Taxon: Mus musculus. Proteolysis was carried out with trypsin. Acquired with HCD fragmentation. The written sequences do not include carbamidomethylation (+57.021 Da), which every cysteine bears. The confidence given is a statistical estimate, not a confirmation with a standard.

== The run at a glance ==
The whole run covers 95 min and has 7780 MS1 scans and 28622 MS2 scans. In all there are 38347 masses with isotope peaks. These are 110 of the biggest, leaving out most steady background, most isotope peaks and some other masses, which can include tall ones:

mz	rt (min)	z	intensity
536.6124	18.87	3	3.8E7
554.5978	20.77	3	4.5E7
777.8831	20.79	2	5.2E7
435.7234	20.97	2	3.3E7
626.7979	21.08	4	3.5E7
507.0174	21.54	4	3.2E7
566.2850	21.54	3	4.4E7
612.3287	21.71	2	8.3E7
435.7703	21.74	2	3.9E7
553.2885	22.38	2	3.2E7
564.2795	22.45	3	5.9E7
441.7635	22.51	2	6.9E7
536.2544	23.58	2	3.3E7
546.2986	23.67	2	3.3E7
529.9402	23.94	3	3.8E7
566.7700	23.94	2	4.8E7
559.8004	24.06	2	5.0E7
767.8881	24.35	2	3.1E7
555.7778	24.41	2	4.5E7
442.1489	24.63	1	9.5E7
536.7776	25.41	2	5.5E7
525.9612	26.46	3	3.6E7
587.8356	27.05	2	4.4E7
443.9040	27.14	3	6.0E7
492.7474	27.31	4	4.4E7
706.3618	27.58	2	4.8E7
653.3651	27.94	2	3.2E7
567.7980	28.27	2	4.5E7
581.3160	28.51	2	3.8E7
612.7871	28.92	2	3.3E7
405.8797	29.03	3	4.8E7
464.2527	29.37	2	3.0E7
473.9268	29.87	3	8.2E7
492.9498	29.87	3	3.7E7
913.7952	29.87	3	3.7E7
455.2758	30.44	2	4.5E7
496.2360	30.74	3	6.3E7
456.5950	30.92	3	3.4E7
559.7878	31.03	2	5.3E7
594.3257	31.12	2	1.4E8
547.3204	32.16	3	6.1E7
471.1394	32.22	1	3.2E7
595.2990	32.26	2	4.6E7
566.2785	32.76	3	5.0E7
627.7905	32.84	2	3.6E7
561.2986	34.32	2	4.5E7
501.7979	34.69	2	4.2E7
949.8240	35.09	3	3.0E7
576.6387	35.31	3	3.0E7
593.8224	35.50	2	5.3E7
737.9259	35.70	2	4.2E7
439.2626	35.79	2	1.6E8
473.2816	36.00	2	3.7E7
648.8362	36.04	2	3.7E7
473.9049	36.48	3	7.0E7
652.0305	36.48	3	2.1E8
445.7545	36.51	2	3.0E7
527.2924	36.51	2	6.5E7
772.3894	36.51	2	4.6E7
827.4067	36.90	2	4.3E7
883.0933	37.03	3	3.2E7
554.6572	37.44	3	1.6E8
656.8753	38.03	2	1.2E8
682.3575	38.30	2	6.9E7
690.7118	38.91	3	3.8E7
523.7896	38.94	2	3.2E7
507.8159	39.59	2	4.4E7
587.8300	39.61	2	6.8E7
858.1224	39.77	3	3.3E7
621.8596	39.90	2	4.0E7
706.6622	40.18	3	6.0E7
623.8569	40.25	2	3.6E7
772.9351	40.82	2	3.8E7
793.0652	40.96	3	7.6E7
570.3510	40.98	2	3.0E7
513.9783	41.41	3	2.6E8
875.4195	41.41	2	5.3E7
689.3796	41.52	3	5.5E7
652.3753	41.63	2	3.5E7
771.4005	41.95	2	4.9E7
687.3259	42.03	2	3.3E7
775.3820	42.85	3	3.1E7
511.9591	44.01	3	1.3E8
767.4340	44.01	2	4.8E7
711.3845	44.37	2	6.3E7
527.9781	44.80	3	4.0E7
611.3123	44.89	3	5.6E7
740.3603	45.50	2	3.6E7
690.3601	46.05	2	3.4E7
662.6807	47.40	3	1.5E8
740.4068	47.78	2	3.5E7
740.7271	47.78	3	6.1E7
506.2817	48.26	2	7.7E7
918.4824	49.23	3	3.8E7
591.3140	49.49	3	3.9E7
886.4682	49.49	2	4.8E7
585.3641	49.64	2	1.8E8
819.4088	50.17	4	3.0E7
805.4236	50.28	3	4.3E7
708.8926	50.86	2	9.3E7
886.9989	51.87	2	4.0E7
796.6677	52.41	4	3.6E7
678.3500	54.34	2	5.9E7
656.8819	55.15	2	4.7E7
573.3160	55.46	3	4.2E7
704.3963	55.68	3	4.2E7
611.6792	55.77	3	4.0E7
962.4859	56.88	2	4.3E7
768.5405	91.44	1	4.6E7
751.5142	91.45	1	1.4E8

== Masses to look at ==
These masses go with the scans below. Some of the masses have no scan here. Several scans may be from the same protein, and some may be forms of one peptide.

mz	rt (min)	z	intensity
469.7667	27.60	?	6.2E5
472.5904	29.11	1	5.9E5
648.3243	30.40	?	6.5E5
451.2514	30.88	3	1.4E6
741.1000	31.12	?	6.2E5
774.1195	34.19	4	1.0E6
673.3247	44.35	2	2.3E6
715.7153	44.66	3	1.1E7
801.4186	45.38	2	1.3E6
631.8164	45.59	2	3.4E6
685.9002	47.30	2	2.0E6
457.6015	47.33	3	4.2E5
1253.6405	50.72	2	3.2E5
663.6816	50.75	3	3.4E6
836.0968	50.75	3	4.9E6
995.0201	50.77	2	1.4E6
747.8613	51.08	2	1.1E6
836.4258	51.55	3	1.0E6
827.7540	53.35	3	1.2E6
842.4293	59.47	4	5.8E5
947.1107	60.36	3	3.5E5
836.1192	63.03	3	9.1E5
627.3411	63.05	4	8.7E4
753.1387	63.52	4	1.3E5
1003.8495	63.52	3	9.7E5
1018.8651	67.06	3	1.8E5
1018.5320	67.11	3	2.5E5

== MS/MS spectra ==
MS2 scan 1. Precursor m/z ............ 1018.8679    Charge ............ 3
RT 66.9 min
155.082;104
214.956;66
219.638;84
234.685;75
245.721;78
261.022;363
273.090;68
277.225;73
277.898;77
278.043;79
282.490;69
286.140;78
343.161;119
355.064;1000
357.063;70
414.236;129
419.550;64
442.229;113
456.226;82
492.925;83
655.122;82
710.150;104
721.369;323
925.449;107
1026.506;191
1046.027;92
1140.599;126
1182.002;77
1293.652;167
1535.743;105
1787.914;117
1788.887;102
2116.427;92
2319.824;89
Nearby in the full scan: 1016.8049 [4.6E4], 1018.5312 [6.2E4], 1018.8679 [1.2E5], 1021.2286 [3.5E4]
Peak labels: b3 (286.140), b4 (343.161), a5 (414.236), b5 (442.229), int PGFPG (456.226), y7 (721.369), y9 (925.449), y10 (1026.506), y13 (1293.652), y19 (1787.914)
Interpretation: GDIGVPGTPGLPGFPGVSGPPGITGFPGFTGSR picked at isotope +2
Reliability: fairly confident

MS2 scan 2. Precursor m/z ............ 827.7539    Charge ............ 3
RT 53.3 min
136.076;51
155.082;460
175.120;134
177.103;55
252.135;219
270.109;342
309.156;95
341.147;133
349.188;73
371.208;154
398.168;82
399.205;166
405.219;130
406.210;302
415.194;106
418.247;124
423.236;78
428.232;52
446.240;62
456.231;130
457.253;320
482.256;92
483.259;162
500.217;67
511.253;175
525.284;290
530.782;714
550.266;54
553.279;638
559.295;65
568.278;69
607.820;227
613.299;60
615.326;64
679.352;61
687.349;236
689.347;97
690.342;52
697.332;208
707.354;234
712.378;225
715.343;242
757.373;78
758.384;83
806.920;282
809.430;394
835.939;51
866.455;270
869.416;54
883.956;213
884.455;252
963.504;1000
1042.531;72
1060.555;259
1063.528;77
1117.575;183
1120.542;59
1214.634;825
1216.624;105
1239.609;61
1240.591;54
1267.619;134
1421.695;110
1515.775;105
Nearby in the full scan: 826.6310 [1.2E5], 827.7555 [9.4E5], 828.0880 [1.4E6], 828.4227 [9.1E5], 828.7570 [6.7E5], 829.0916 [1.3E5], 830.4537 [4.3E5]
Peak labels: int PG (155.082), y1 (175.120), a2 (177.103), int PGP (252.135), int PGD (270.109), int GPPG (309.156), int PGDA (341.147), int PGPP (349.188), int PGDAG (398.168), int PPGF (399.205), y8^2 (405.219), int PGPPG (406.210), int PPGPP (446.240), y4 (457.253), y10^2 (482.256), int PGDAGL (511.253), y11^2 (530.782), int PGPPGF (553.279), y12^2 (559.295), y13^2 (607.820), y6 (615.326), a8 (687.349), b8-18 (697.332), y7 (712.378), b8 (715.343), y16^2 (758.384), y17^2 (806.920), y8 (809.430), y9 (866.455), b10 (869.416), y19^2 (883.956), y19^2 isotope (884.455), y10 (963.504), y11 (1060.555), b12 (1063.528), y12 (1117.575), b13 (1120.542), y13 (1214.634), b14 (1267.619), b16 (1421.695), y16 (1515.775)
Interpretation: GFPGDAGLPGPPGFPGPPGPPGTPGQR
Reliability: confident

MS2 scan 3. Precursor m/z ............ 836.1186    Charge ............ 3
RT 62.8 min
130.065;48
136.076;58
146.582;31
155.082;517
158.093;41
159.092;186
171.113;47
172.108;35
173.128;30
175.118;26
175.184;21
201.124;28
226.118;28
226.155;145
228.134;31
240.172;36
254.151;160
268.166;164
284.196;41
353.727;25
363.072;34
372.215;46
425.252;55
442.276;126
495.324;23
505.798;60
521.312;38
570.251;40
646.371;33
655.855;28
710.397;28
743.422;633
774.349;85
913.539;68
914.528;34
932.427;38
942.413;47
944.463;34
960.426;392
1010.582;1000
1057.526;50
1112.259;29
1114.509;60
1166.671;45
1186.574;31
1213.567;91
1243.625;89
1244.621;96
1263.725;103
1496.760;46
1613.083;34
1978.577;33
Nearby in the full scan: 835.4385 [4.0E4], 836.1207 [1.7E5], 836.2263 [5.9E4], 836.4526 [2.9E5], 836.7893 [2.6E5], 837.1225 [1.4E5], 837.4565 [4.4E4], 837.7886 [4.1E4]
Peak labels: int PG (155.082), y1-17 (158.093), imm. W (159.092), b2 (171.113), y1 (175.118), int PGV (254.151), int GIP (268.166), b3 (284.196), y7^2 (372.215), y4-17 (425.252), y4 (442.276), y10^2 (505.798), int PGVPGL (521.312), int PGDKGD (570.251), y6 (646.371), y7 (743.422), y9 (913.539), y10 (1010.582), b11 (1057.526), y12 (1166.671), b12 (1243.625), b12 isotope (1244.621), y13 (1263.725), b15 (1496.760)
Interpretation: IGIPGDKGDFGWPGVPGLPGFPGIR
Reliability: fairly confident

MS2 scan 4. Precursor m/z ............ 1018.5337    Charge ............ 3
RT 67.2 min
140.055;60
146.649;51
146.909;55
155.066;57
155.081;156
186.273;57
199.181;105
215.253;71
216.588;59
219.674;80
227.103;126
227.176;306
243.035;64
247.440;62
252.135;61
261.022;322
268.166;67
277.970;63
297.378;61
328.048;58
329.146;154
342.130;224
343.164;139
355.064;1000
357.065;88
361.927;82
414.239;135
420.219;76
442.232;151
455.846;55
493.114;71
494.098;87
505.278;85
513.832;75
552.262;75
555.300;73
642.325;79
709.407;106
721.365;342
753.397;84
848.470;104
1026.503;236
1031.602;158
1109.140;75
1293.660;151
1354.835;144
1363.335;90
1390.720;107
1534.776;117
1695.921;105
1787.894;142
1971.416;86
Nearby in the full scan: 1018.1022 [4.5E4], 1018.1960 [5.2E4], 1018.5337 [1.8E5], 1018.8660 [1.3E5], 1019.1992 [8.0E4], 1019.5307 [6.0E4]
Peak labels: int GPP (252.135), int PGL (268.166), b4 (343.164), y4 (420.219), b5 (442.232), y7 (721.365), y10 (1026.503), y13 (1293.660), y14 (1390.720), y16 (1534.776), y19 (1787.894)
Interpretation: GDIGVPGTPGLPGFPGVSGPPGITGFPGFTGSR picked at isotope +1
Reliability: fairly confident

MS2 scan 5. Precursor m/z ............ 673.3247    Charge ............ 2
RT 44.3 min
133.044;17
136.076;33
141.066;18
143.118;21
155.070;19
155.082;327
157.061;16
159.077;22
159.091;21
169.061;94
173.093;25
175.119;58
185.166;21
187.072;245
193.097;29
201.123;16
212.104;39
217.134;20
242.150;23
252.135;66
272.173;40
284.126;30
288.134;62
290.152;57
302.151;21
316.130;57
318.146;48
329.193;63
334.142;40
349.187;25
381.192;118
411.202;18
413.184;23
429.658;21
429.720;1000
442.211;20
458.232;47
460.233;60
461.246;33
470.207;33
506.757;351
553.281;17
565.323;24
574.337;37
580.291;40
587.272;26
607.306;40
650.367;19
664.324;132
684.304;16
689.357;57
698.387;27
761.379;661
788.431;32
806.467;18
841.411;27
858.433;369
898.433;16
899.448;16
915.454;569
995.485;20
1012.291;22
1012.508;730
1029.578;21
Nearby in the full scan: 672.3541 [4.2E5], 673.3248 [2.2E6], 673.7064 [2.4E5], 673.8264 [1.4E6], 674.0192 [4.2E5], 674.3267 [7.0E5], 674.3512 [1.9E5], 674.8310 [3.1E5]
Peak labels: int PG (155.082), a2 (159.077), b2-18 (169.061), y1 (175.119), b2 (187.072), int PGP (252.135), y2 (272.173), int GFP (302.151), b3-18 (316.130), y3 (329.193), b3 (334.142), int PGPP (349.187), y7^2 (381.192), b4-18 (413.184), y8^2 (429.720), y9^2 (458.232), y4 (460.233), b5-18 (470.207), y10^2 (506.757), int PGPPGF (553.281), y11^2 (580.291), y5 (607.306), y6 (664.324), y7 (761.379), y8-17 (841.411), y8 (858.433), y9-17 (898.433), y9 (915.454), y10-17 (995.485), y10 (1012.508)
Interpretation: EGFPGPPGFMGPR
Reliability: confident

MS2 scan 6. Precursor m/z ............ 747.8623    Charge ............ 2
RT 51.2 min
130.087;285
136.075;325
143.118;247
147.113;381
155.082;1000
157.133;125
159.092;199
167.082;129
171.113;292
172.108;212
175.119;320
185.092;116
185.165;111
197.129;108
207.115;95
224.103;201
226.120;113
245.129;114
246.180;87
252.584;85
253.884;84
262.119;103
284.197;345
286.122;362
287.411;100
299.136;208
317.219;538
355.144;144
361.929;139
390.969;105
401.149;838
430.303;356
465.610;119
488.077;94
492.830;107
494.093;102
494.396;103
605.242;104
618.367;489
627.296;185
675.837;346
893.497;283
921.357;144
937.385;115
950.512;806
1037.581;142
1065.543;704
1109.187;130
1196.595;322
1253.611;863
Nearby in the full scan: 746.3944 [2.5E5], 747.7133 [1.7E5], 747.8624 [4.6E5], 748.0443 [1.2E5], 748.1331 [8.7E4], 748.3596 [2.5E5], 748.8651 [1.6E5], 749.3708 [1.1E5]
Peak labels: y1-17 (130.087), int LG-28 (143.118), y1 (147.113), int PG (155.082), int SP-18 (167.082), int LG (171.113), int SP (185.092), b3-18 (224.103), int LGL (284.197), int PGM (286.122), b4 (299.136), y3 (317.219), int PGMD (401.149), y4 (430.303), int PGMDGF (605.242), y6 (618.367), y12^2 (627.296), y13^2 (675.837), y8 (893.497), y9 (950.512), y10 (1065.543), y11 (1196.595), y12 (1253.611)
Interpretation: GSPGMDGFQGMLGLK
Reliability: confident

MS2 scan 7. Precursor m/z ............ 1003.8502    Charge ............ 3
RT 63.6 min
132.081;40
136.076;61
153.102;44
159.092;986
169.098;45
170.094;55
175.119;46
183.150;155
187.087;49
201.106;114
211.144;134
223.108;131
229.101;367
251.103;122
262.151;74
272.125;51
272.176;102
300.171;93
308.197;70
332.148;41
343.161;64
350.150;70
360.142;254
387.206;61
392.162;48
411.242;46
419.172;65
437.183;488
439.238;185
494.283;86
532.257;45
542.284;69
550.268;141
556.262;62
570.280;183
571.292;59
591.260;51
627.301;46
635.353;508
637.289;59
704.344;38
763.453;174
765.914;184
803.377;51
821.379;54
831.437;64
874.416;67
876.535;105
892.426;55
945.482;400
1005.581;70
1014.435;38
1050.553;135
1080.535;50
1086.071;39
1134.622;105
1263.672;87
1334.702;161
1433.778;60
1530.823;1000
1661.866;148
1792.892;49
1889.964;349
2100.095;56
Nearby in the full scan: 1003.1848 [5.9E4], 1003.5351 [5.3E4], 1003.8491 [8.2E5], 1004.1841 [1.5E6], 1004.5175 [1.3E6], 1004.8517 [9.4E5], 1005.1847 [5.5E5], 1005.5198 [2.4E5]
Peak labels: imm. Y (136.076), imm. W (159.092), int AP (169.098), y1 (175.119), int PL-28 (183.150), int PM-28 (201.106), int PL (211.144), a2 (223.108), int PM (229.101), b2 (251.103), y2 (262.151), int WL-28 (272.176), int WL (300.171), int PLP (308.197), int YW (350.150), int PMM (360.142), int WLS (387.206), b3-18 (419.172), b3 (437.183), int PLPM (439.238), y8-18^2 (494.283), b4-18 (532.257), b4 (550.268), int PMMPV (556.262), int PLPMM (570.280), int PMMPVA (627.301), y5 (635.353), y6 (763.453), y13^2 (765.914), b7-18 (821.379), y14^2 (831.437), y7 (876.535), b8-18 (892.426), y16^2 (945.482), y8 (1005.581), y18^2 (1050.553), y19^2 (1086.071), y9 (1134.622), y10 (1263.672), y11 (1334.702), y12 (1433.778), y13 (1530.823), y14 (1661.866), y15 (1792.892), y16 (1889.964), y18 (2100.095)
Interpretation: SYWLSTTAPLPMMPVAEEEIKPYISR
Reliability: confident

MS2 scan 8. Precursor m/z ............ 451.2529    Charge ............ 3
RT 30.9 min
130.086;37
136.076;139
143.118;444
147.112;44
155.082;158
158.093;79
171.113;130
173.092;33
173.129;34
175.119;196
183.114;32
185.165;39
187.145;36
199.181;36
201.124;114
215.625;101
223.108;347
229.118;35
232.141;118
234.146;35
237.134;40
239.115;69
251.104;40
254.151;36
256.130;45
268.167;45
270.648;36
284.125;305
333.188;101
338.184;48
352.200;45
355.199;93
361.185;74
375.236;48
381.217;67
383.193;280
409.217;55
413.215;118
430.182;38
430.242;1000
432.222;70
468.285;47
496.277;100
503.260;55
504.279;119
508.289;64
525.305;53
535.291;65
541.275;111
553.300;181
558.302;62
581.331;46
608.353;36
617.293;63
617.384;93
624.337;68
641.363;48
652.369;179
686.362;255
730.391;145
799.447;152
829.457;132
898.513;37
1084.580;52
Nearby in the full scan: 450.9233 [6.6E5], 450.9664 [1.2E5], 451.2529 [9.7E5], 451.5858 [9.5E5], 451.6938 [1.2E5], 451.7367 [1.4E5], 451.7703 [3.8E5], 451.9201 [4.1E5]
Peak labels: a2 (143.118), int PG (155.082), y1-17 (158.093), b2 (171.113), y1 (175.119), int EV-28 (201.124), y4^2 (215.625), int EV (229.118), int PGT (256.130), b3 (268.167), y5-18^2 (270.648), int PGE (284.125), y3 (333.188), int PGEV (383.193), y4-17 (413.215), y4 (430.242), int PGEVL (496.277), a6 (525.305), b6-18 (535.291), y5-17 (541.275), b6 (553.300), y5 (558.302), y7 (686.362), y8 (799.447), y9 (898.513), y11 (1084.580)
Interpretation: GIPGEVLGAQPGTR
Reliability: confident

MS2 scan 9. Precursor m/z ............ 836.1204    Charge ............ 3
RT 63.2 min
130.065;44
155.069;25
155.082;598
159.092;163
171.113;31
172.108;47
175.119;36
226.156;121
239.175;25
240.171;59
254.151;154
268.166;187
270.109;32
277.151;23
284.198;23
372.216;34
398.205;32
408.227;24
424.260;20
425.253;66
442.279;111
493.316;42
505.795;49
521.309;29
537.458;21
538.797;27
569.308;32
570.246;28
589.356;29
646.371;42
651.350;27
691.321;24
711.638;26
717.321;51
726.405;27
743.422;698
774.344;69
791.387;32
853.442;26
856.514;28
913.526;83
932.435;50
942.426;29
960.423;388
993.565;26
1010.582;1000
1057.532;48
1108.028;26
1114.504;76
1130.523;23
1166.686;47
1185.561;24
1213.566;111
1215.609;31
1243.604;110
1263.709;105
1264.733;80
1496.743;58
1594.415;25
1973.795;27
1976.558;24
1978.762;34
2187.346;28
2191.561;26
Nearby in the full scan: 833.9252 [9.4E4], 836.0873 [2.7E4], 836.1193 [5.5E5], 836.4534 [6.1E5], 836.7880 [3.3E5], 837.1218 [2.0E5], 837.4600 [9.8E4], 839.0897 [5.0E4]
Same precursor as scan 3 and at about the same time. Shared peaks include that scan's y6, y7, y7^2, y9, y10, y10^2, y12 and y13.
Peak labels: int PG (155.082), imm. W (159.092), b2 (171.113), y1 (175.119), int PGV (254.151), int GIP (268.166), int PGD (270.109), b3 (284.198), y7^2 (372.216), int PGDK (398.205), int PGVPG (408.227), y4-17 (425.253), y4 (442.279), y10^2 (505.795), int PGVPGL (521.309), int PGLPGF (569.308), y5 (589.356), y6 (646.371), y7-17 (726.405), y7 (743.422), b9 (853.442), y8 (856.514), y9 (913.526), y10-17 (993.565), y10 (1010.582), b11 (1057.532), y12 (1166.686), b12 (1243.604), y13 (1263.709), b15 (1496.743)
Interpretation: IGIPGDKGDFGWPGVPGLPGFPGIR
Reliability: confident

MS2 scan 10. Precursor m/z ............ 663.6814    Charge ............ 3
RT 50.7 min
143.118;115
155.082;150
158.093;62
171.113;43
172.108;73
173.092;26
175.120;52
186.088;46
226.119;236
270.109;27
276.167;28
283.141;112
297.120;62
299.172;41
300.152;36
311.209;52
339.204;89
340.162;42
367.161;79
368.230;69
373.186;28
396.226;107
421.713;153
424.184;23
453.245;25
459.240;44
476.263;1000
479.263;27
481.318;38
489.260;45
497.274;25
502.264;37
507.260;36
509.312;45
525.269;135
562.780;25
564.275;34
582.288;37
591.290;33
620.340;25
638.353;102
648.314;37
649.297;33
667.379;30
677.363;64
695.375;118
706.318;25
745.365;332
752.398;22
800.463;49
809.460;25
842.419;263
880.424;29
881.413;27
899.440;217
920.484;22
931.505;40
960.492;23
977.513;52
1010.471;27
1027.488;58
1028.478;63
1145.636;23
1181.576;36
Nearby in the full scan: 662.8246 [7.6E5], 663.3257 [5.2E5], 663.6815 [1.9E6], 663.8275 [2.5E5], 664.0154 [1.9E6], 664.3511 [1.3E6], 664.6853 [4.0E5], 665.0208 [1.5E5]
Peak labels: a2 (143.118), int PG (155.082), y1-17 (158.093), b2 (171.113), y1 (175.120), int QG (186.088), int PQ (226.119), int PGD (270.109), int GPQ (283.141), int GALG (299.172), int LPGA (339.204), int GPQG (340.162), int PPGD (367.161), a5 (368.230), y7^2 (373.186), b5 (396.226), y8^2 (421.713), int PGDPG (424.184), y4-17 (459.240), y4 (476.263), a6 (481.318), b6 (509.312), int PGALGE (525.269), y11^2 (562.780), y12-18^2 (582.288), y5 (591.290), y6 (648.314), a8 (667.379), b8-18 (677.363), b8 (695.375), y7 (745.365), y8 (842.419), y9 (899.440), y10-17 (1010.471), y12 (1181.576)
Interpretation: GLPGALGEIGPQGPPGDPGFR
Reliability: confident
Looks chimeric with: EANMEGIVTIMGLKPETR [z=3] - y2 (276.167), y4 (502.264), y7 (800.463), y8 (931.505), y10 (1145.636)

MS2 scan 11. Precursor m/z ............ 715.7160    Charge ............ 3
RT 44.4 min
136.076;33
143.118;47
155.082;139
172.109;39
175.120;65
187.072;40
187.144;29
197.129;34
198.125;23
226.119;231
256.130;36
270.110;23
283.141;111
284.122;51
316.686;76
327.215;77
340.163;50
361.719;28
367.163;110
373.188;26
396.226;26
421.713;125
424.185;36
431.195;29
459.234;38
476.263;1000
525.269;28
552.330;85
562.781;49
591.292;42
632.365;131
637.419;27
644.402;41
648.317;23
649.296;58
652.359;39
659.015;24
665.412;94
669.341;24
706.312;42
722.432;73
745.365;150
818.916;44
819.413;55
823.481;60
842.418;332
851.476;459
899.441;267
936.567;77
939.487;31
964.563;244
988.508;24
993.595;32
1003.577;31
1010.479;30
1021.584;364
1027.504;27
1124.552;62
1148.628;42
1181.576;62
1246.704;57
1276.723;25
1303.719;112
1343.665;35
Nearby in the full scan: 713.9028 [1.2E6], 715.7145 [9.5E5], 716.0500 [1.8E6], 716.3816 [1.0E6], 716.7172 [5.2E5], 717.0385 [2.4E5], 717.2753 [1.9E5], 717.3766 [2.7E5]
Compared with scan 10, this peptide measures about 156.10 Da heavier. Recurring here: that scan's y6, y7, y7^2, y8, y8^2, y9, y11^2 and y12. Shifted by that mass: scan 10's b2 to 327.215 (b3 here), b5 to 552.330 (b6 here), b6 to 665.412 (b7 here), b8 to 851.476 (b9 here).
Peak labels: int PG (155.082), y1 (175.120), int GE (187.072), int PQ-28 (198.125), int PQ (226.119), int PGD (270.110), int GPQ (283.141), b3 (327.215), int GPQG (340.163), b8^2 (361.719), int PPGD (367.163), y7^2 (373.188), int IGPQ (396.226), y8^2 (421.713), int PGDPG (424.185), y4-17 (459.234), y4 (476.263), int PGALGE (525.269), b6 (552.330), y11^2 (562.781), y5 (591.292), a7 (637.419), y6 (648.317), b14^2 (652.359), b7 (665.412), b8 (722.432), y7 (745.365), a9 (823.481), y8 (842.418), b9 (851.476), y9 (899.441), a10 (936.567), b10 (964.563), a11 (993.595), b11-18 (1003.577), y10-17 (1010.479), b11 (1021.584), y10 (1027.504), y11 (1124.552), y12 (1181.576), b13 (1246.704), b14 (1303.719)
Interpretation: RGLPGALGEIGPQGPPGDPGFR
Reliability: confident

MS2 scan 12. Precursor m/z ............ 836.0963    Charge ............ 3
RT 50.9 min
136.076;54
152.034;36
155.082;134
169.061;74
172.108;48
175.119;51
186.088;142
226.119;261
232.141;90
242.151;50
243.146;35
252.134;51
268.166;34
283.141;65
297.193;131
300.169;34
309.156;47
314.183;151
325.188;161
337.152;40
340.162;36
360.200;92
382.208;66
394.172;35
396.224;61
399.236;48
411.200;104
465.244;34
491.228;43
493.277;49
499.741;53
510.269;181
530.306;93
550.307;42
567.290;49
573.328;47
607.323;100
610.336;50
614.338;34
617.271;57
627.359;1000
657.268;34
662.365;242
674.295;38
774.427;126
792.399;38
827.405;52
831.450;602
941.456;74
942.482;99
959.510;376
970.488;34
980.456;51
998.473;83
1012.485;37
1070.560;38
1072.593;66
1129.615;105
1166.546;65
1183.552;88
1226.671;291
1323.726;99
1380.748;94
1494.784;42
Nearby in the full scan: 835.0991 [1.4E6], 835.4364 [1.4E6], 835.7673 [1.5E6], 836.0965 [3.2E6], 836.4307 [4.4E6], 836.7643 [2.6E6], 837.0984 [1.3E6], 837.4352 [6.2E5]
Peak labels: imm. Y (136.076), int PG (155.082), b2-17 (169.061), y1 (175.119), b2 (186.088), int QP (226.119), y2 (232.141), int LQ (242.151), int GPP (252.134), int PGL (268.166), b3 (283.141), int GPPG (309.156), y6^2 (314.183), int PGAV (325.188), b4 (340.162), y3 (360.200), int VGPQ (382.208), b5-17 (394.172), int PGLQ (396.224), b5 (411.200), int PPGLQ (493.277), b6 (510.269), y5 (530.306), b7 (567.290), y6-17 (610.336), int PQGYNG (617.271), y6 (627.359), y13^2 (662.365), y7 (774.427), b9 (792.399), y8 (831.450), y9-17 (942.482), y9 (959.510), y19^2 (970.488), b11 (1012.485), y10 (1072.593), y11 (1129.615), b13 (1183.552), y12 (1226.671), y13 (1323.726), y14 (1380.748), y15 (1494.784)
Interpretation: GQPGAVGPQGYNGPPGLQGFPGLQGR
Reliability: confident

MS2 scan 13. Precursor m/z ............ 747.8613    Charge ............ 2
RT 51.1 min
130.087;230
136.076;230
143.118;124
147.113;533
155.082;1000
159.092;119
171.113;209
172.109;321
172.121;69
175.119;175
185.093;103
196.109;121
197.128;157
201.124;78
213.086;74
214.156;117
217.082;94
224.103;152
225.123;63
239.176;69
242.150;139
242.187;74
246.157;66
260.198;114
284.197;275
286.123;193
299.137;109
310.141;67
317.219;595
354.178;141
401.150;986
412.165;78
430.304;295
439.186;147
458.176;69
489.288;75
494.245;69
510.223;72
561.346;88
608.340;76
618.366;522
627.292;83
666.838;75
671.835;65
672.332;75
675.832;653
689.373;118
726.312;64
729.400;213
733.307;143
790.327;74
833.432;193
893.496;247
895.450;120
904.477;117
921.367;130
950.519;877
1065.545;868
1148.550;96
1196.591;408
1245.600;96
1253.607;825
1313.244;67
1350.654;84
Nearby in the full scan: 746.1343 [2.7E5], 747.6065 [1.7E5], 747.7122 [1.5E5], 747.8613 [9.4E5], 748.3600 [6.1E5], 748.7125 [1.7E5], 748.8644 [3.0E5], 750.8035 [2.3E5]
Same precursor as scan 6 and at about the same time. The peaks in common include that scan's y4, y6, y8, y9, y10, y11, y12 and y13^2.
Peak labels: y1-17 (130.087), int LG-28 (143.118), y1 (147.113), int PG (155.082), int LG (171.113), int SP (185.093), b3-18 (224.103), y2-18 (242.187), y2 (260.198), int LGL (284.197), int PGM (286.123), b4 (299.137), y3 (317.219), int PGMD (401.150), b5-18 (412.165), y4 (430.304), int PGMDG (458.176), y5 (561.346), y6 (618.366), y13^2 (675.832), y7-17 (729.400), y8 (893.496), y9 (950.519), y10 (1065.545), y11 (1196.591), y12 (1253.607), y13 (1350.654)
Interpretation: GSPGMDGFQGMLGLK
Reliability: confident

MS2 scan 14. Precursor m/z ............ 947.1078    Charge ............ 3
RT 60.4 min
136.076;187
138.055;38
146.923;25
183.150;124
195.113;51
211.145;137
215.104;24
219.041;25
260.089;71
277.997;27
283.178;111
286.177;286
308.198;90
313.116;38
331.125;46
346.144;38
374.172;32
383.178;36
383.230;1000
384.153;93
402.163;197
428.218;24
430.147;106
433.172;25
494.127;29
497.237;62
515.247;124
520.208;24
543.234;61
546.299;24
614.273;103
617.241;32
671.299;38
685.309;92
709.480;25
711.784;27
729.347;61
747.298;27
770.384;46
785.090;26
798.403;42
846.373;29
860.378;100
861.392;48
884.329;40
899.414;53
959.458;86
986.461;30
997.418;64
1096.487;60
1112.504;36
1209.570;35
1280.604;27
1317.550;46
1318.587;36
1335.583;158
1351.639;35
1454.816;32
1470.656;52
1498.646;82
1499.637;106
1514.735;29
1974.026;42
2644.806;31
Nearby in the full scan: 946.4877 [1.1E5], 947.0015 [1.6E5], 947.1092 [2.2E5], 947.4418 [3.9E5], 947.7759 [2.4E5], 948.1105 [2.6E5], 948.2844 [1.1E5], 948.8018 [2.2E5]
Peak labels: imm. Y (136.076), int PL-28 (183.150), int PP (195.113), int PL (211.145), int VD (215.104), b3 (260.089), int PGK (283.178), y3 (286.177), int PPL (308.198), b4-18 (313.116), b4 (331.125), int VDM (346.144), y4 (383.230), b5-18 (384.153), b5 (402.163), b6-18 (497.237), b6 (515.247), y5 (546.299), int PMCVE (617.241), int PGKPMC (671.299), b8 (729.347), b9 (860.378), b10 (959.458)
Interpretation: SGDAAIVDMVPGKPMCVESFSDYPPLG
Reliability: fairly confident

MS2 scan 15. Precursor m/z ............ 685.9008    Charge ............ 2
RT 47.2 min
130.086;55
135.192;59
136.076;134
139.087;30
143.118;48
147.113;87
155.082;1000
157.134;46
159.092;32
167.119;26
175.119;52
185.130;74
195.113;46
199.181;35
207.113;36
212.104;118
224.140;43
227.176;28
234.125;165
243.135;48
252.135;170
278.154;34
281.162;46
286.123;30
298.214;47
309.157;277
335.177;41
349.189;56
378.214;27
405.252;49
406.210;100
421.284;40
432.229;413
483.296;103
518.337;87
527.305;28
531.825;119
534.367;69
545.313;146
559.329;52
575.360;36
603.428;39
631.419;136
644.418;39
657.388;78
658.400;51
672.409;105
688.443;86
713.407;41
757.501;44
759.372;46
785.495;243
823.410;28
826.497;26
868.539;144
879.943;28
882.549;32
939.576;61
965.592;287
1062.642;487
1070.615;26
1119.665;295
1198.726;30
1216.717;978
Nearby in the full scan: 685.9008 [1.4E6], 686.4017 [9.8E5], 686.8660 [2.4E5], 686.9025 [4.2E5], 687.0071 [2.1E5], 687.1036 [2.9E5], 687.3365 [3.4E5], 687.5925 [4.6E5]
Peak labels: y1-17 (130.086), y1 (147.113), b2 (155.082), int PP-28 (167.119), int PP (195.113), int LI-28 (199.181), a3 (224.140), int LI (227.176), b3-18 (234.125), b3 (252.135), y2 (278.154), a4 (281.162), int PGM (286.123), b4 (309.157), y3 (335.177), int PPGP (349.189), a5 (378.214), int PPPL (405.252), b5 (406.210), int PPLI (421.284), y4 (432.229), y9^2 (483.296), int PPPLI (518.337), y10^2 (531.825), int PPLIL (534.367), y5 (545.313), int PGPPPL (559.329), int PPPLIL (631.419), y13^2 (657.388), y6 (658.400), b8 (713.407), b9 (826.497), y8 (868.539), b10 (939.576), y9 (965.592), y10 (1062.642), y11 (1119.665), y12 (1216.717)
Interpretation: GPPGPPPLILPGMK
Reliability: confident

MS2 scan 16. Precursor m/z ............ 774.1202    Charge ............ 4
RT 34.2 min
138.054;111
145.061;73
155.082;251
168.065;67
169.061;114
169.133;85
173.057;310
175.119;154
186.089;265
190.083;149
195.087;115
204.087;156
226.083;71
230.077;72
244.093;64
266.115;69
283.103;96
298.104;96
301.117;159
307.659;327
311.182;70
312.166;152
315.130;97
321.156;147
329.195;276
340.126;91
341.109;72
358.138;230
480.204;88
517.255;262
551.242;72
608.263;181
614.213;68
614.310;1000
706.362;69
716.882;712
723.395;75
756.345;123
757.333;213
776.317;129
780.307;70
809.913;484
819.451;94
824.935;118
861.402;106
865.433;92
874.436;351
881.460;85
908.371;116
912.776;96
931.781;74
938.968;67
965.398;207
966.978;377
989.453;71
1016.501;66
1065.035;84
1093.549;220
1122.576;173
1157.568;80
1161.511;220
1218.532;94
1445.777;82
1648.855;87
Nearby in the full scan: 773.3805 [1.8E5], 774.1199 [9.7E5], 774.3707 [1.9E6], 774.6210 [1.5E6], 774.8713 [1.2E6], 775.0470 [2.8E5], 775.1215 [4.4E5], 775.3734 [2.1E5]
Peak labels: a2 (145.061), int GP (155.082), b2 (173.057), y1 (175.119), int QG (186.089), int GH (195.087), int DQ (244.093), b3-18 (283.103), b3 (301.117), y6^2 (307.659), y3-18 (311.182), y3-17 (312.166), int GQE (315.130), y3 (329.195), b4-18 (340.126), b4-17 (341.109), b4 (358.138), y5 (517.255), int PMGHQ (551.242), int PMGHQG (608.263), y6 (614.310), y15^2 (716.882), b8 (780.307), y17^2 (809.913), y18-18^2 (865.433), y18^2 (874.436), y9 (881.460), b9 (908.371), y28^3 (912.776), y29^3 (931.781), b10 (965.398), y20^2 (966.978), y21^2 (1016.501), y22^2 (1065.035), y23^2 (1093.549), y12 (1122.576), y24^2 (1157.568), b12 (1161.511), b13 (1218.532)
Interpretation: GDQGPMGHQGPVGQEGEPGRPGSPGLPGMPGR
Reliability: confident

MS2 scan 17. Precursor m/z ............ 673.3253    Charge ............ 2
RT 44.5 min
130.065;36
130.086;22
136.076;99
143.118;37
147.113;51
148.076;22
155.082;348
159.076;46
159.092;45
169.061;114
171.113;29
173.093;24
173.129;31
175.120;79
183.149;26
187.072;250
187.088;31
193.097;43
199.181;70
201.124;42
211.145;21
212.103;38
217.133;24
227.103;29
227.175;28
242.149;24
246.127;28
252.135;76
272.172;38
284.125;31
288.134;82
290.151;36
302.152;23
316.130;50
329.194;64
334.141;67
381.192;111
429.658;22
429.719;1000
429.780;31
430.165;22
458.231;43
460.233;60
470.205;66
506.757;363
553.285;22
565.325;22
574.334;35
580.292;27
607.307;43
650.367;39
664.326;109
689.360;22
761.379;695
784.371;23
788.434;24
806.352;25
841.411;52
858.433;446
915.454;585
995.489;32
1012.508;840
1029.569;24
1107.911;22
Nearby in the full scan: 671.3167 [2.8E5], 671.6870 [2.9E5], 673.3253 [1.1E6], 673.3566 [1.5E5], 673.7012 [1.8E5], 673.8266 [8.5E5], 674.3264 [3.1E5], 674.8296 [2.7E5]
The same precursor as scan 5 and at about the same time. Shared peaks include scan 5's y7^2, y8, y8^2, y9, y9^2, y10, y10^2 and y11^2.
Peak labels: int PG (155.082), a2 (159.076), b2-18 (169.061), y1 (175.120), b2 (187.072), int PGP (252.135), y2 (272.172), int GFP (302.152), b3-18 (316.130), y3 (329.194), b3 (334.141), y7^2 (381.192), y8^2 (429.719), y9^2 (458.231), y4 (460.233), b5-18 (470.205), y10^2 (506.757), y11^2 (580.292), y5 (607.307), y6 (664.326), y7 (761.379), y8-17 (841.411), y8 (858.433), y9 (915.454), y10-17 (995.489), y10 (1012.508)
Interpretation: EGFPGPPGFMGPR
Reliability: confident

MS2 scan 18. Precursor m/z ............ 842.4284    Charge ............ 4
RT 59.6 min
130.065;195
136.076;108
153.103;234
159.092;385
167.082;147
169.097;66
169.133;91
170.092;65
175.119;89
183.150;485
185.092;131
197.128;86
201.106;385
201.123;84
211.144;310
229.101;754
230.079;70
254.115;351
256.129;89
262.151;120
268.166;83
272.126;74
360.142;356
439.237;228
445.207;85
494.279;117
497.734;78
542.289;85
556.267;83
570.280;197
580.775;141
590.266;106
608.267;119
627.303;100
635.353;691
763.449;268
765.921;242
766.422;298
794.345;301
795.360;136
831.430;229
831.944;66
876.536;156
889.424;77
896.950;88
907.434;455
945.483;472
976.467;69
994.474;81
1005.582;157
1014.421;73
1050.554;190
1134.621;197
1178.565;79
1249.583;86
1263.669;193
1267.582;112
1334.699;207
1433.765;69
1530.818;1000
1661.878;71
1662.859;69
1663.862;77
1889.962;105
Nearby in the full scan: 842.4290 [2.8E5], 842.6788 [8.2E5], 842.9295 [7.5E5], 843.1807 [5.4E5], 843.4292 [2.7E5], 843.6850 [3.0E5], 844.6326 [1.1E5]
Compared with scan 7, the neutral mass is about 357.16 Da heavier. Recurring here: that scan's y12, y13, y13^2, y14, y14^2, y16, y16^2 and y18^2. Shifted by that mass: that scan's b2 to 608.267 (b5 here), b3 to 794.345 (b6 here), b4 to 907.434 (b7 here).
Peak labels: imm. Y (136.076), imm. W (159.092), int AP (169.097), int PV-28 (169.133), y1 (175.119), int PL-28 (183.150), int PV (197.128), int PM-28 (201.106), int LS (201.123), int PL (211.144), int PM (229.101), b2 (230.079), y2 (262.151), int PVA (268.166), int PMM (360.142), int PLPM (439.237), b4 (445.207), y8-18^2 (494.279), b8^2 (497.734), int PMMPV (556.267), int PLPMM (570.280), b5-18 (590.266), b5 (608.267), int PMMPVA (627.303), y5 (635.353), y6 (763.449), y13^2 (765.921), y13^2 isotope (766.422), b6 (794.345), y14^2 (831.430), y7 (876.536), b7-18 (889.424), y15^2 (896.950), b7 (907.434), y16^2 (945.483), b8-18 (976.467), b8 (994.474), y8 (1005.582), y18^2 (1050.554), y9 (1134.621), b10-18 (1178.565), b11-18 (1249.583), y10 (1263.669), b11 (1267.582), y11 (1334.699), y12 (1433.765), y13 (1530.818), y14 (1661.878), y16 (1889.962)
Interpretation: NDKSYWLSTTAPLPMMPVAEEEIKPYISR
Reliability: confident

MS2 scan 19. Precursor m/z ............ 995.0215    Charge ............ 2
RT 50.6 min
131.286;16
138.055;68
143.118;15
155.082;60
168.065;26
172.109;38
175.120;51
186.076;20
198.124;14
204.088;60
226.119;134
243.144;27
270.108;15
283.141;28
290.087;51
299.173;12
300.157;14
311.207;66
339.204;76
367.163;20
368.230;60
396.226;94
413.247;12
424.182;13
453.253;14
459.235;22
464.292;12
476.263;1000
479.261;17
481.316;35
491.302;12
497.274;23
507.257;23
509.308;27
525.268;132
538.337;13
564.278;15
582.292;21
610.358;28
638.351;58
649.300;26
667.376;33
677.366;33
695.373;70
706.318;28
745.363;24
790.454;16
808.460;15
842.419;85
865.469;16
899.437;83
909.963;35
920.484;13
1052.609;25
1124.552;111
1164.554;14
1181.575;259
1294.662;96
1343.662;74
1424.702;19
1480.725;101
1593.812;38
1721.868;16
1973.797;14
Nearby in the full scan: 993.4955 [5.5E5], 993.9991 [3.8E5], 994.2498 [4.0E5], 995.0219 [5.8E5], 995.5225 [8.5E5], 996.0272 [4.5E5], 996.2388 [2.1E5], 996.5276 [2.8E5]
Same neutral mass as scan 10, in a different charge state and at about the same time. Shared peaks include scan 10's b6, b8, y1, y4, y7, y8, y9 and y12.
Peak labels: a2 (143.118), int PG (155.082), y1 (175.120), int PQ-28 (198.124), int PQ (226.119), int PGD (270.108), int GPQ (283.141), int GALG (299.173), int LGE (300.157), int LPGA (339.204), int PPGD (367.163), a5 (368.230), b5 (396.226), int PGDPG (424.182), y4-17 (459.235), y4 (476.263), a6 (481.316), b6-18 (491.302), b6 (509.308), int PGALGE (525.268), a8 (667.376), b8-18 (677.366), b8 (695.373), y7 (745.363), b9-18 (790.454), b9 (808.460), y8 (842.419), y9 (899.437), y19^2 (909.963), y11 (1124.552), y12-17 (1164.554), y12 (1181.575), y13 (1294.662), y15 (1480.725), y16 (1593.812), y18 (1721.868)
Interpretation: GLPGALGEIGPQGPPGDPGFR
Reliability: confident

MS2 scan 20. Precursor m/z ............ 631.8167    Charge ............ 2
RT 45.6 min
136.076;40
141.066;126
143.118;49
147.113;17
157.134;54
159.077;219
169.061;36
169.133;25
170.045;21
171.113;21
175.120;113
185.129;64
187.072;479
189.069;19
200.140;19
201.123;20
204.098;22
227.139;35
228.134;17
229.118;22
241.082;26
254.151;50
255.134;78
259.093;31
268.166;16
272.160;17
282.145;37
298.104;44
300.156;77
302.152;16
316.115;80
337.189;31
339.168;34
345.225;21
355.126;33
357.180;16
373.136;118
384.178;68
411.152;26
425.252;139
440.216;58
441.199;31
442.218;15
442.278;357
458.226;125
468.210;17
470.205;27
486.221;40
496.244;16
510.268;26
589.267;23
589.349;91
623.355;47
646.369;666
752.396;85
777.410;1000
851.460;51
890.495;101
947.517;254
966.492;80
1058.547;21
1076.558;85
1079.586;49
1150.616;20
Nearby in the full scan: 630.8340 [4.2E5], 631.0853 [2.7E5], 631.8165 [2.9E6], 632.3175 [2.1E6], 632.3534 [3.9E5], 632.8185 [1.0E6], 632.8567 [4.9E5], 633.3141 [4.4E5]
Peak labels: int GI-28 (143.118), a2 (159.077), b2-18 (169.061), int GI (171.113), y1 (175.120), b2 (187.072), int MG (189.069), int EE-18 (241.082), int EE (259.093), int PGI (268.166), int EGI-18 (282.145), b3-18 (298.104), int EGI (300.156), int GIM (302.152), b3 (316.115), y3 (345.225), b4-18 (355.126), b4 (373.136), y4-17 (425.252), y4 (442.278), a5 (458.226), b5-18 (468.210), b5 (486.221), y5 (589.349), y6 (646.369), y7 (777.410), y8 (890.495), y9 (947.517), y10-18 (1058.547), y10 (1076.558)
Interpretation: GEEGIMGFPGIR
Reliability: confident

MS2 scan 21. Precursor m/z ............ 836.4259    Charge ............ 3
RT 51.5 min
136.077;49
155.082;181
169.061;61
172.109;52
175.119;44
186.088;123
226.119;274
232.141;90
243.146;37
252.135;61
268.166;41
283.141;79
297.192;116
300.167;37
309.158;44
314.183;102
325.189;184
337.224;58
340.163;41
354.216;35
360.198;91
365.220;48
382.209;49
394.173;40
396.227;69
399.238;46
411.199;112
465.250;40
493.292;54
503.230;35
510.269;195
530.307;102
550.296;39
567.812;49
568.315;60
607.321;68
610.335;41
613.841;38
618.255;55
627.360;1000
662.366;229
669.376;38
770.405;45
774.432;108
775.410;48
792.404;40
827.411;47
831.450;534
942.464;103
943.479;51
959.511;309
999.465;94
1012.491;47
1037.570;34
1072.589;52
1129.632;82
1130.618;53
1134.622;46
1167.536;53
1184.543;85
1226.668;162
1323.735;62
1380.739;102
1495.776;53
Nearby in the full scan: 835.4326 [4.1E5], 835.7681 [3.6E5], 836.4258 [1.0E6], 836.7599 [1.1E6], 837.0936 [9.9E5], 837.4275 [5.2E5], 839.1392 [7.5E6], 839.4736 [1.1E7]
Against scan 12, the neutral mass is about 0.99 Da heavier. The peaks in common include that scan's y7, y8, y9, y10, y12, y13, y13^2 and y14. Moved by the same mass: scan 12's b13 to 1184.543, y15 to 1495.776.
Peak labels: imm. Y (136.077), int PG (155.082), b2-17 (169.061), y1 (175.119), b2 (186.088), int QP (226.119), y2 (232.141), int GPP (252.135), int PGL (268.166), b3 (283.141), int GPPG (309.158), y6^2 (314.183), int PGAV (325.189), b4 (340.163), y3 (360.198), int PPGL (365.220), int VGPQ (382.209), b5-17 (394.173), int PGLQ (396.227), b5 (411.199), b6 (510.269), y5 (530.307), y6-17 (610.335), y12^2 (613.841), int PQGYN(+0.98)G (618.255), y6 (627.360), y13^2 (662.366), y7 (774.432), b9 (792.404), y8 (831.450), y9 (959.511), b11 (1012.491), y10 (1072.589), b13 (1184.543), y12 (1226.668), y13 (1323.735), y14 (1380.739), y15 (1495.776)
Interpretation: GQPGAVGPQGYN(+0.98)GPPGLQGFPGLQGR
Reliability: confident

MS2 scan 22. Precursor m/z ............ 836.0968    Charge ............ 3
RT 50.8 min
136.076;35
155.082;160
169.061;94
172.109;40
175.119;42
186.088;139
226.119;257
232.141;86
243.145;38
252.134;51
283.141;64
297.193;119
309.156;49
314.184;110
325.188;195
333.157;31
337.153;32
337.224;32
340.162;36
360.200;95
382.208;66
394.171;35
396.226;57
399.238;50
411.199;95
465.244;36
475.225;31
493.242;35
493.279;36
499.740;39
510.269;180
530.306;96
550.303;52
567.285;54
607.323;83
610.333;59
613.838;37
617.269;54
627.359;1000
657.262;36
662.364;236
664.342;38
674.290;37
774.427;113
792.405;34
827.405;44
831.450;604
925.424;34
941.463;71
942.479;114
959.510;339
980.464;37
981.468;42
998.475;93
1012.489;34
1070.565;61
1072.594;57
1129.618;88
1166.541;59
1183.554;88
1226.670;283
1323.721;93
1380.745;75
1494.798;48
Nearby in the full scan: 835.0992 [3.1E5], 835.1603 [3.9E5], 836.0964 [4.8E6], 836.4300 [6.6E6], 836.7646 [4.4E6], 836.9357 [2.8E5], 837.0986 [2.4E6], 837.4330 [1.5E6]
Same precursor as scan 12 and at about the same time. The peaks in common include scan 12's y9, y10, y11, y12, y13, y13^2, y14 and y15.
Peak labels: imm. Y (136.076), int PG (155.082), b2-17 (169.061), y1 (175.119), b2 (186.088), int QP (226.119), y2 (232.141), int GPP (252.134), b3 (283.141), int GPPG (309.156), y6^2 (314.184), int PGAV (325.188), int QGF (333.157), b4 (340.162), y3 (360.200), int VGPQ (382.208), b5-17 (394.171), int PGLQ (396.226), b5 (411.199), b6-17 (493.242), int PPGLQ (493.279), b6 (510.269), y5 (530.306), int PPGLQG (550.303), b7 (567.285), y6-17 (610.333), y12^2 (613.838), int PQGYNG (617.269), y6 (627.359), y13^2 (662.364), b8 (664.342), y7 (774.427), b9 (792.405), y8 (831.450), y9-17 (942.479), y9 (959.510), b11 (1012.489), y10 (1072.594), y11 (1129.618), b13 (1183.554), y12 (1226.670), y13 (1323.721), y14 (1380.745), y15 (1494.798)
Interpretation: GQPGAVGPQGYNGPPGLQGFPGLQGR
Reliability: confident

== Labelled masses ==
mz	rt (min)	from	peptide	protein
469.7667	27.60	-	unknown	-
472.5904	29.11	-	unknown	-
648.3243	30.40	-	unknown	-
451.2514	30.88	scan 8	GIPGEVLGAQPGTR	Col4a2
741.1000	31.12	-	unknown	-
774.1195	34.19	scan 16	GDQGPMGHQGPVGQEGEPGRPGSPGLPGMPGR	Col4a2
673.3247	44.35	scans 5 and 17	EGFPGPPGFMGPR	Col4a2
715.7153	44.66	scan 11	RGLPGALGEIGPQGPPGDPGFR	Col4a2
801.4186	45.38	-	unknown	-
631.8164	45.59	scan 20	GEEGIMGFPGIR	Col4a2
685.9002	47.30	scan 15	GPPGPPPLILPGMK	Col4a2
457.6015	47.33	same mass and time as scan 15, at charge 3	GPPGPPPLILPGMK	Col4a2
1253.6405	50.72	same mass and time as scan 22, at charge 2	GQPGAVGPQGYNGPPGLQGFPGLQGR	Col4a2
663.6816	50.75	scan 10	GLPGALGEIGPQGPPGDPGFR	Col4a2
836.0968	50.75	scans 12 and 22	GQPGAVGPQGYNGPPGLQGFPGLQGR	Col4a2
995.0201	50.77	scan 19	GLPGALGEIGPQGPPGDPGFR	Col4a2
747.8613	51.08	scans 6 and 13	GSPGMDGFQGMLGLK	Col4a2
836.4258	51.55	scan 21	GQPGAVGPQGYN(+0.98)GPPGLQGFPGLQGR	Col4a2
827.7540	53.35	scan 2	GFPGDAGLPGPPGFPGPPGPPGTPGQR	Col4a2
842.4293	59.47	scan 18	NDKSYWLSTTAPLPMMPVAEEEIKPYISR	Col4a2
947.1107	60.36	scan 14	SGDAAIVDMVPGKPMCVESFSDYPPLG	Eef1a1
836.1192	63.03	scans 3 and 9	IGIPGDKGDFGWPGVPGLPGFPGIR	Col4a2
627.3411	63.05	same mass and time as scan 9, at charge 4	IGIPGDKGDFGWPGVPGLPGFPGIR	Col4a2
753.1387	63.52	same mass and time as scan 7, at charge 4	SYWLSTTAPLPMMPVAEEEIKPYISR	Col4a2
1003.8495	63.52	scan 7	SYWLSTTAPLPMMPVAEEEIKPYISR	Col4a2
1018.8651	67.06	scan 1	GDIGVPGTPGLPGFPGVSGPPGITGFPGFTGSR picked at isotope +2	Col4a2
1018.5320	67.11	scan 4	GDIGVPGTPGLPGFPGVSGPPGITGFPGFTGSR picked at isotope +1	Col4a2

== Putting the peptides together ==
- Scans 1, 2, 3, 4, 5, 6, 7, 8, 9, 10, 11, 12, 13, 15, 16, 17, 18, 19, 20, 21 and 22: 14 peptides of Collagen alpha-2(IV) chain (Col4a2, P08122). These scans cover residues 61-86, 291-302, 628-654, 723-735, 766-779, 918-932, 969-982, 1032-1064, 1164-1188, 1405-1426, 1448-1479 and 1556-1584 of its 1707 residues.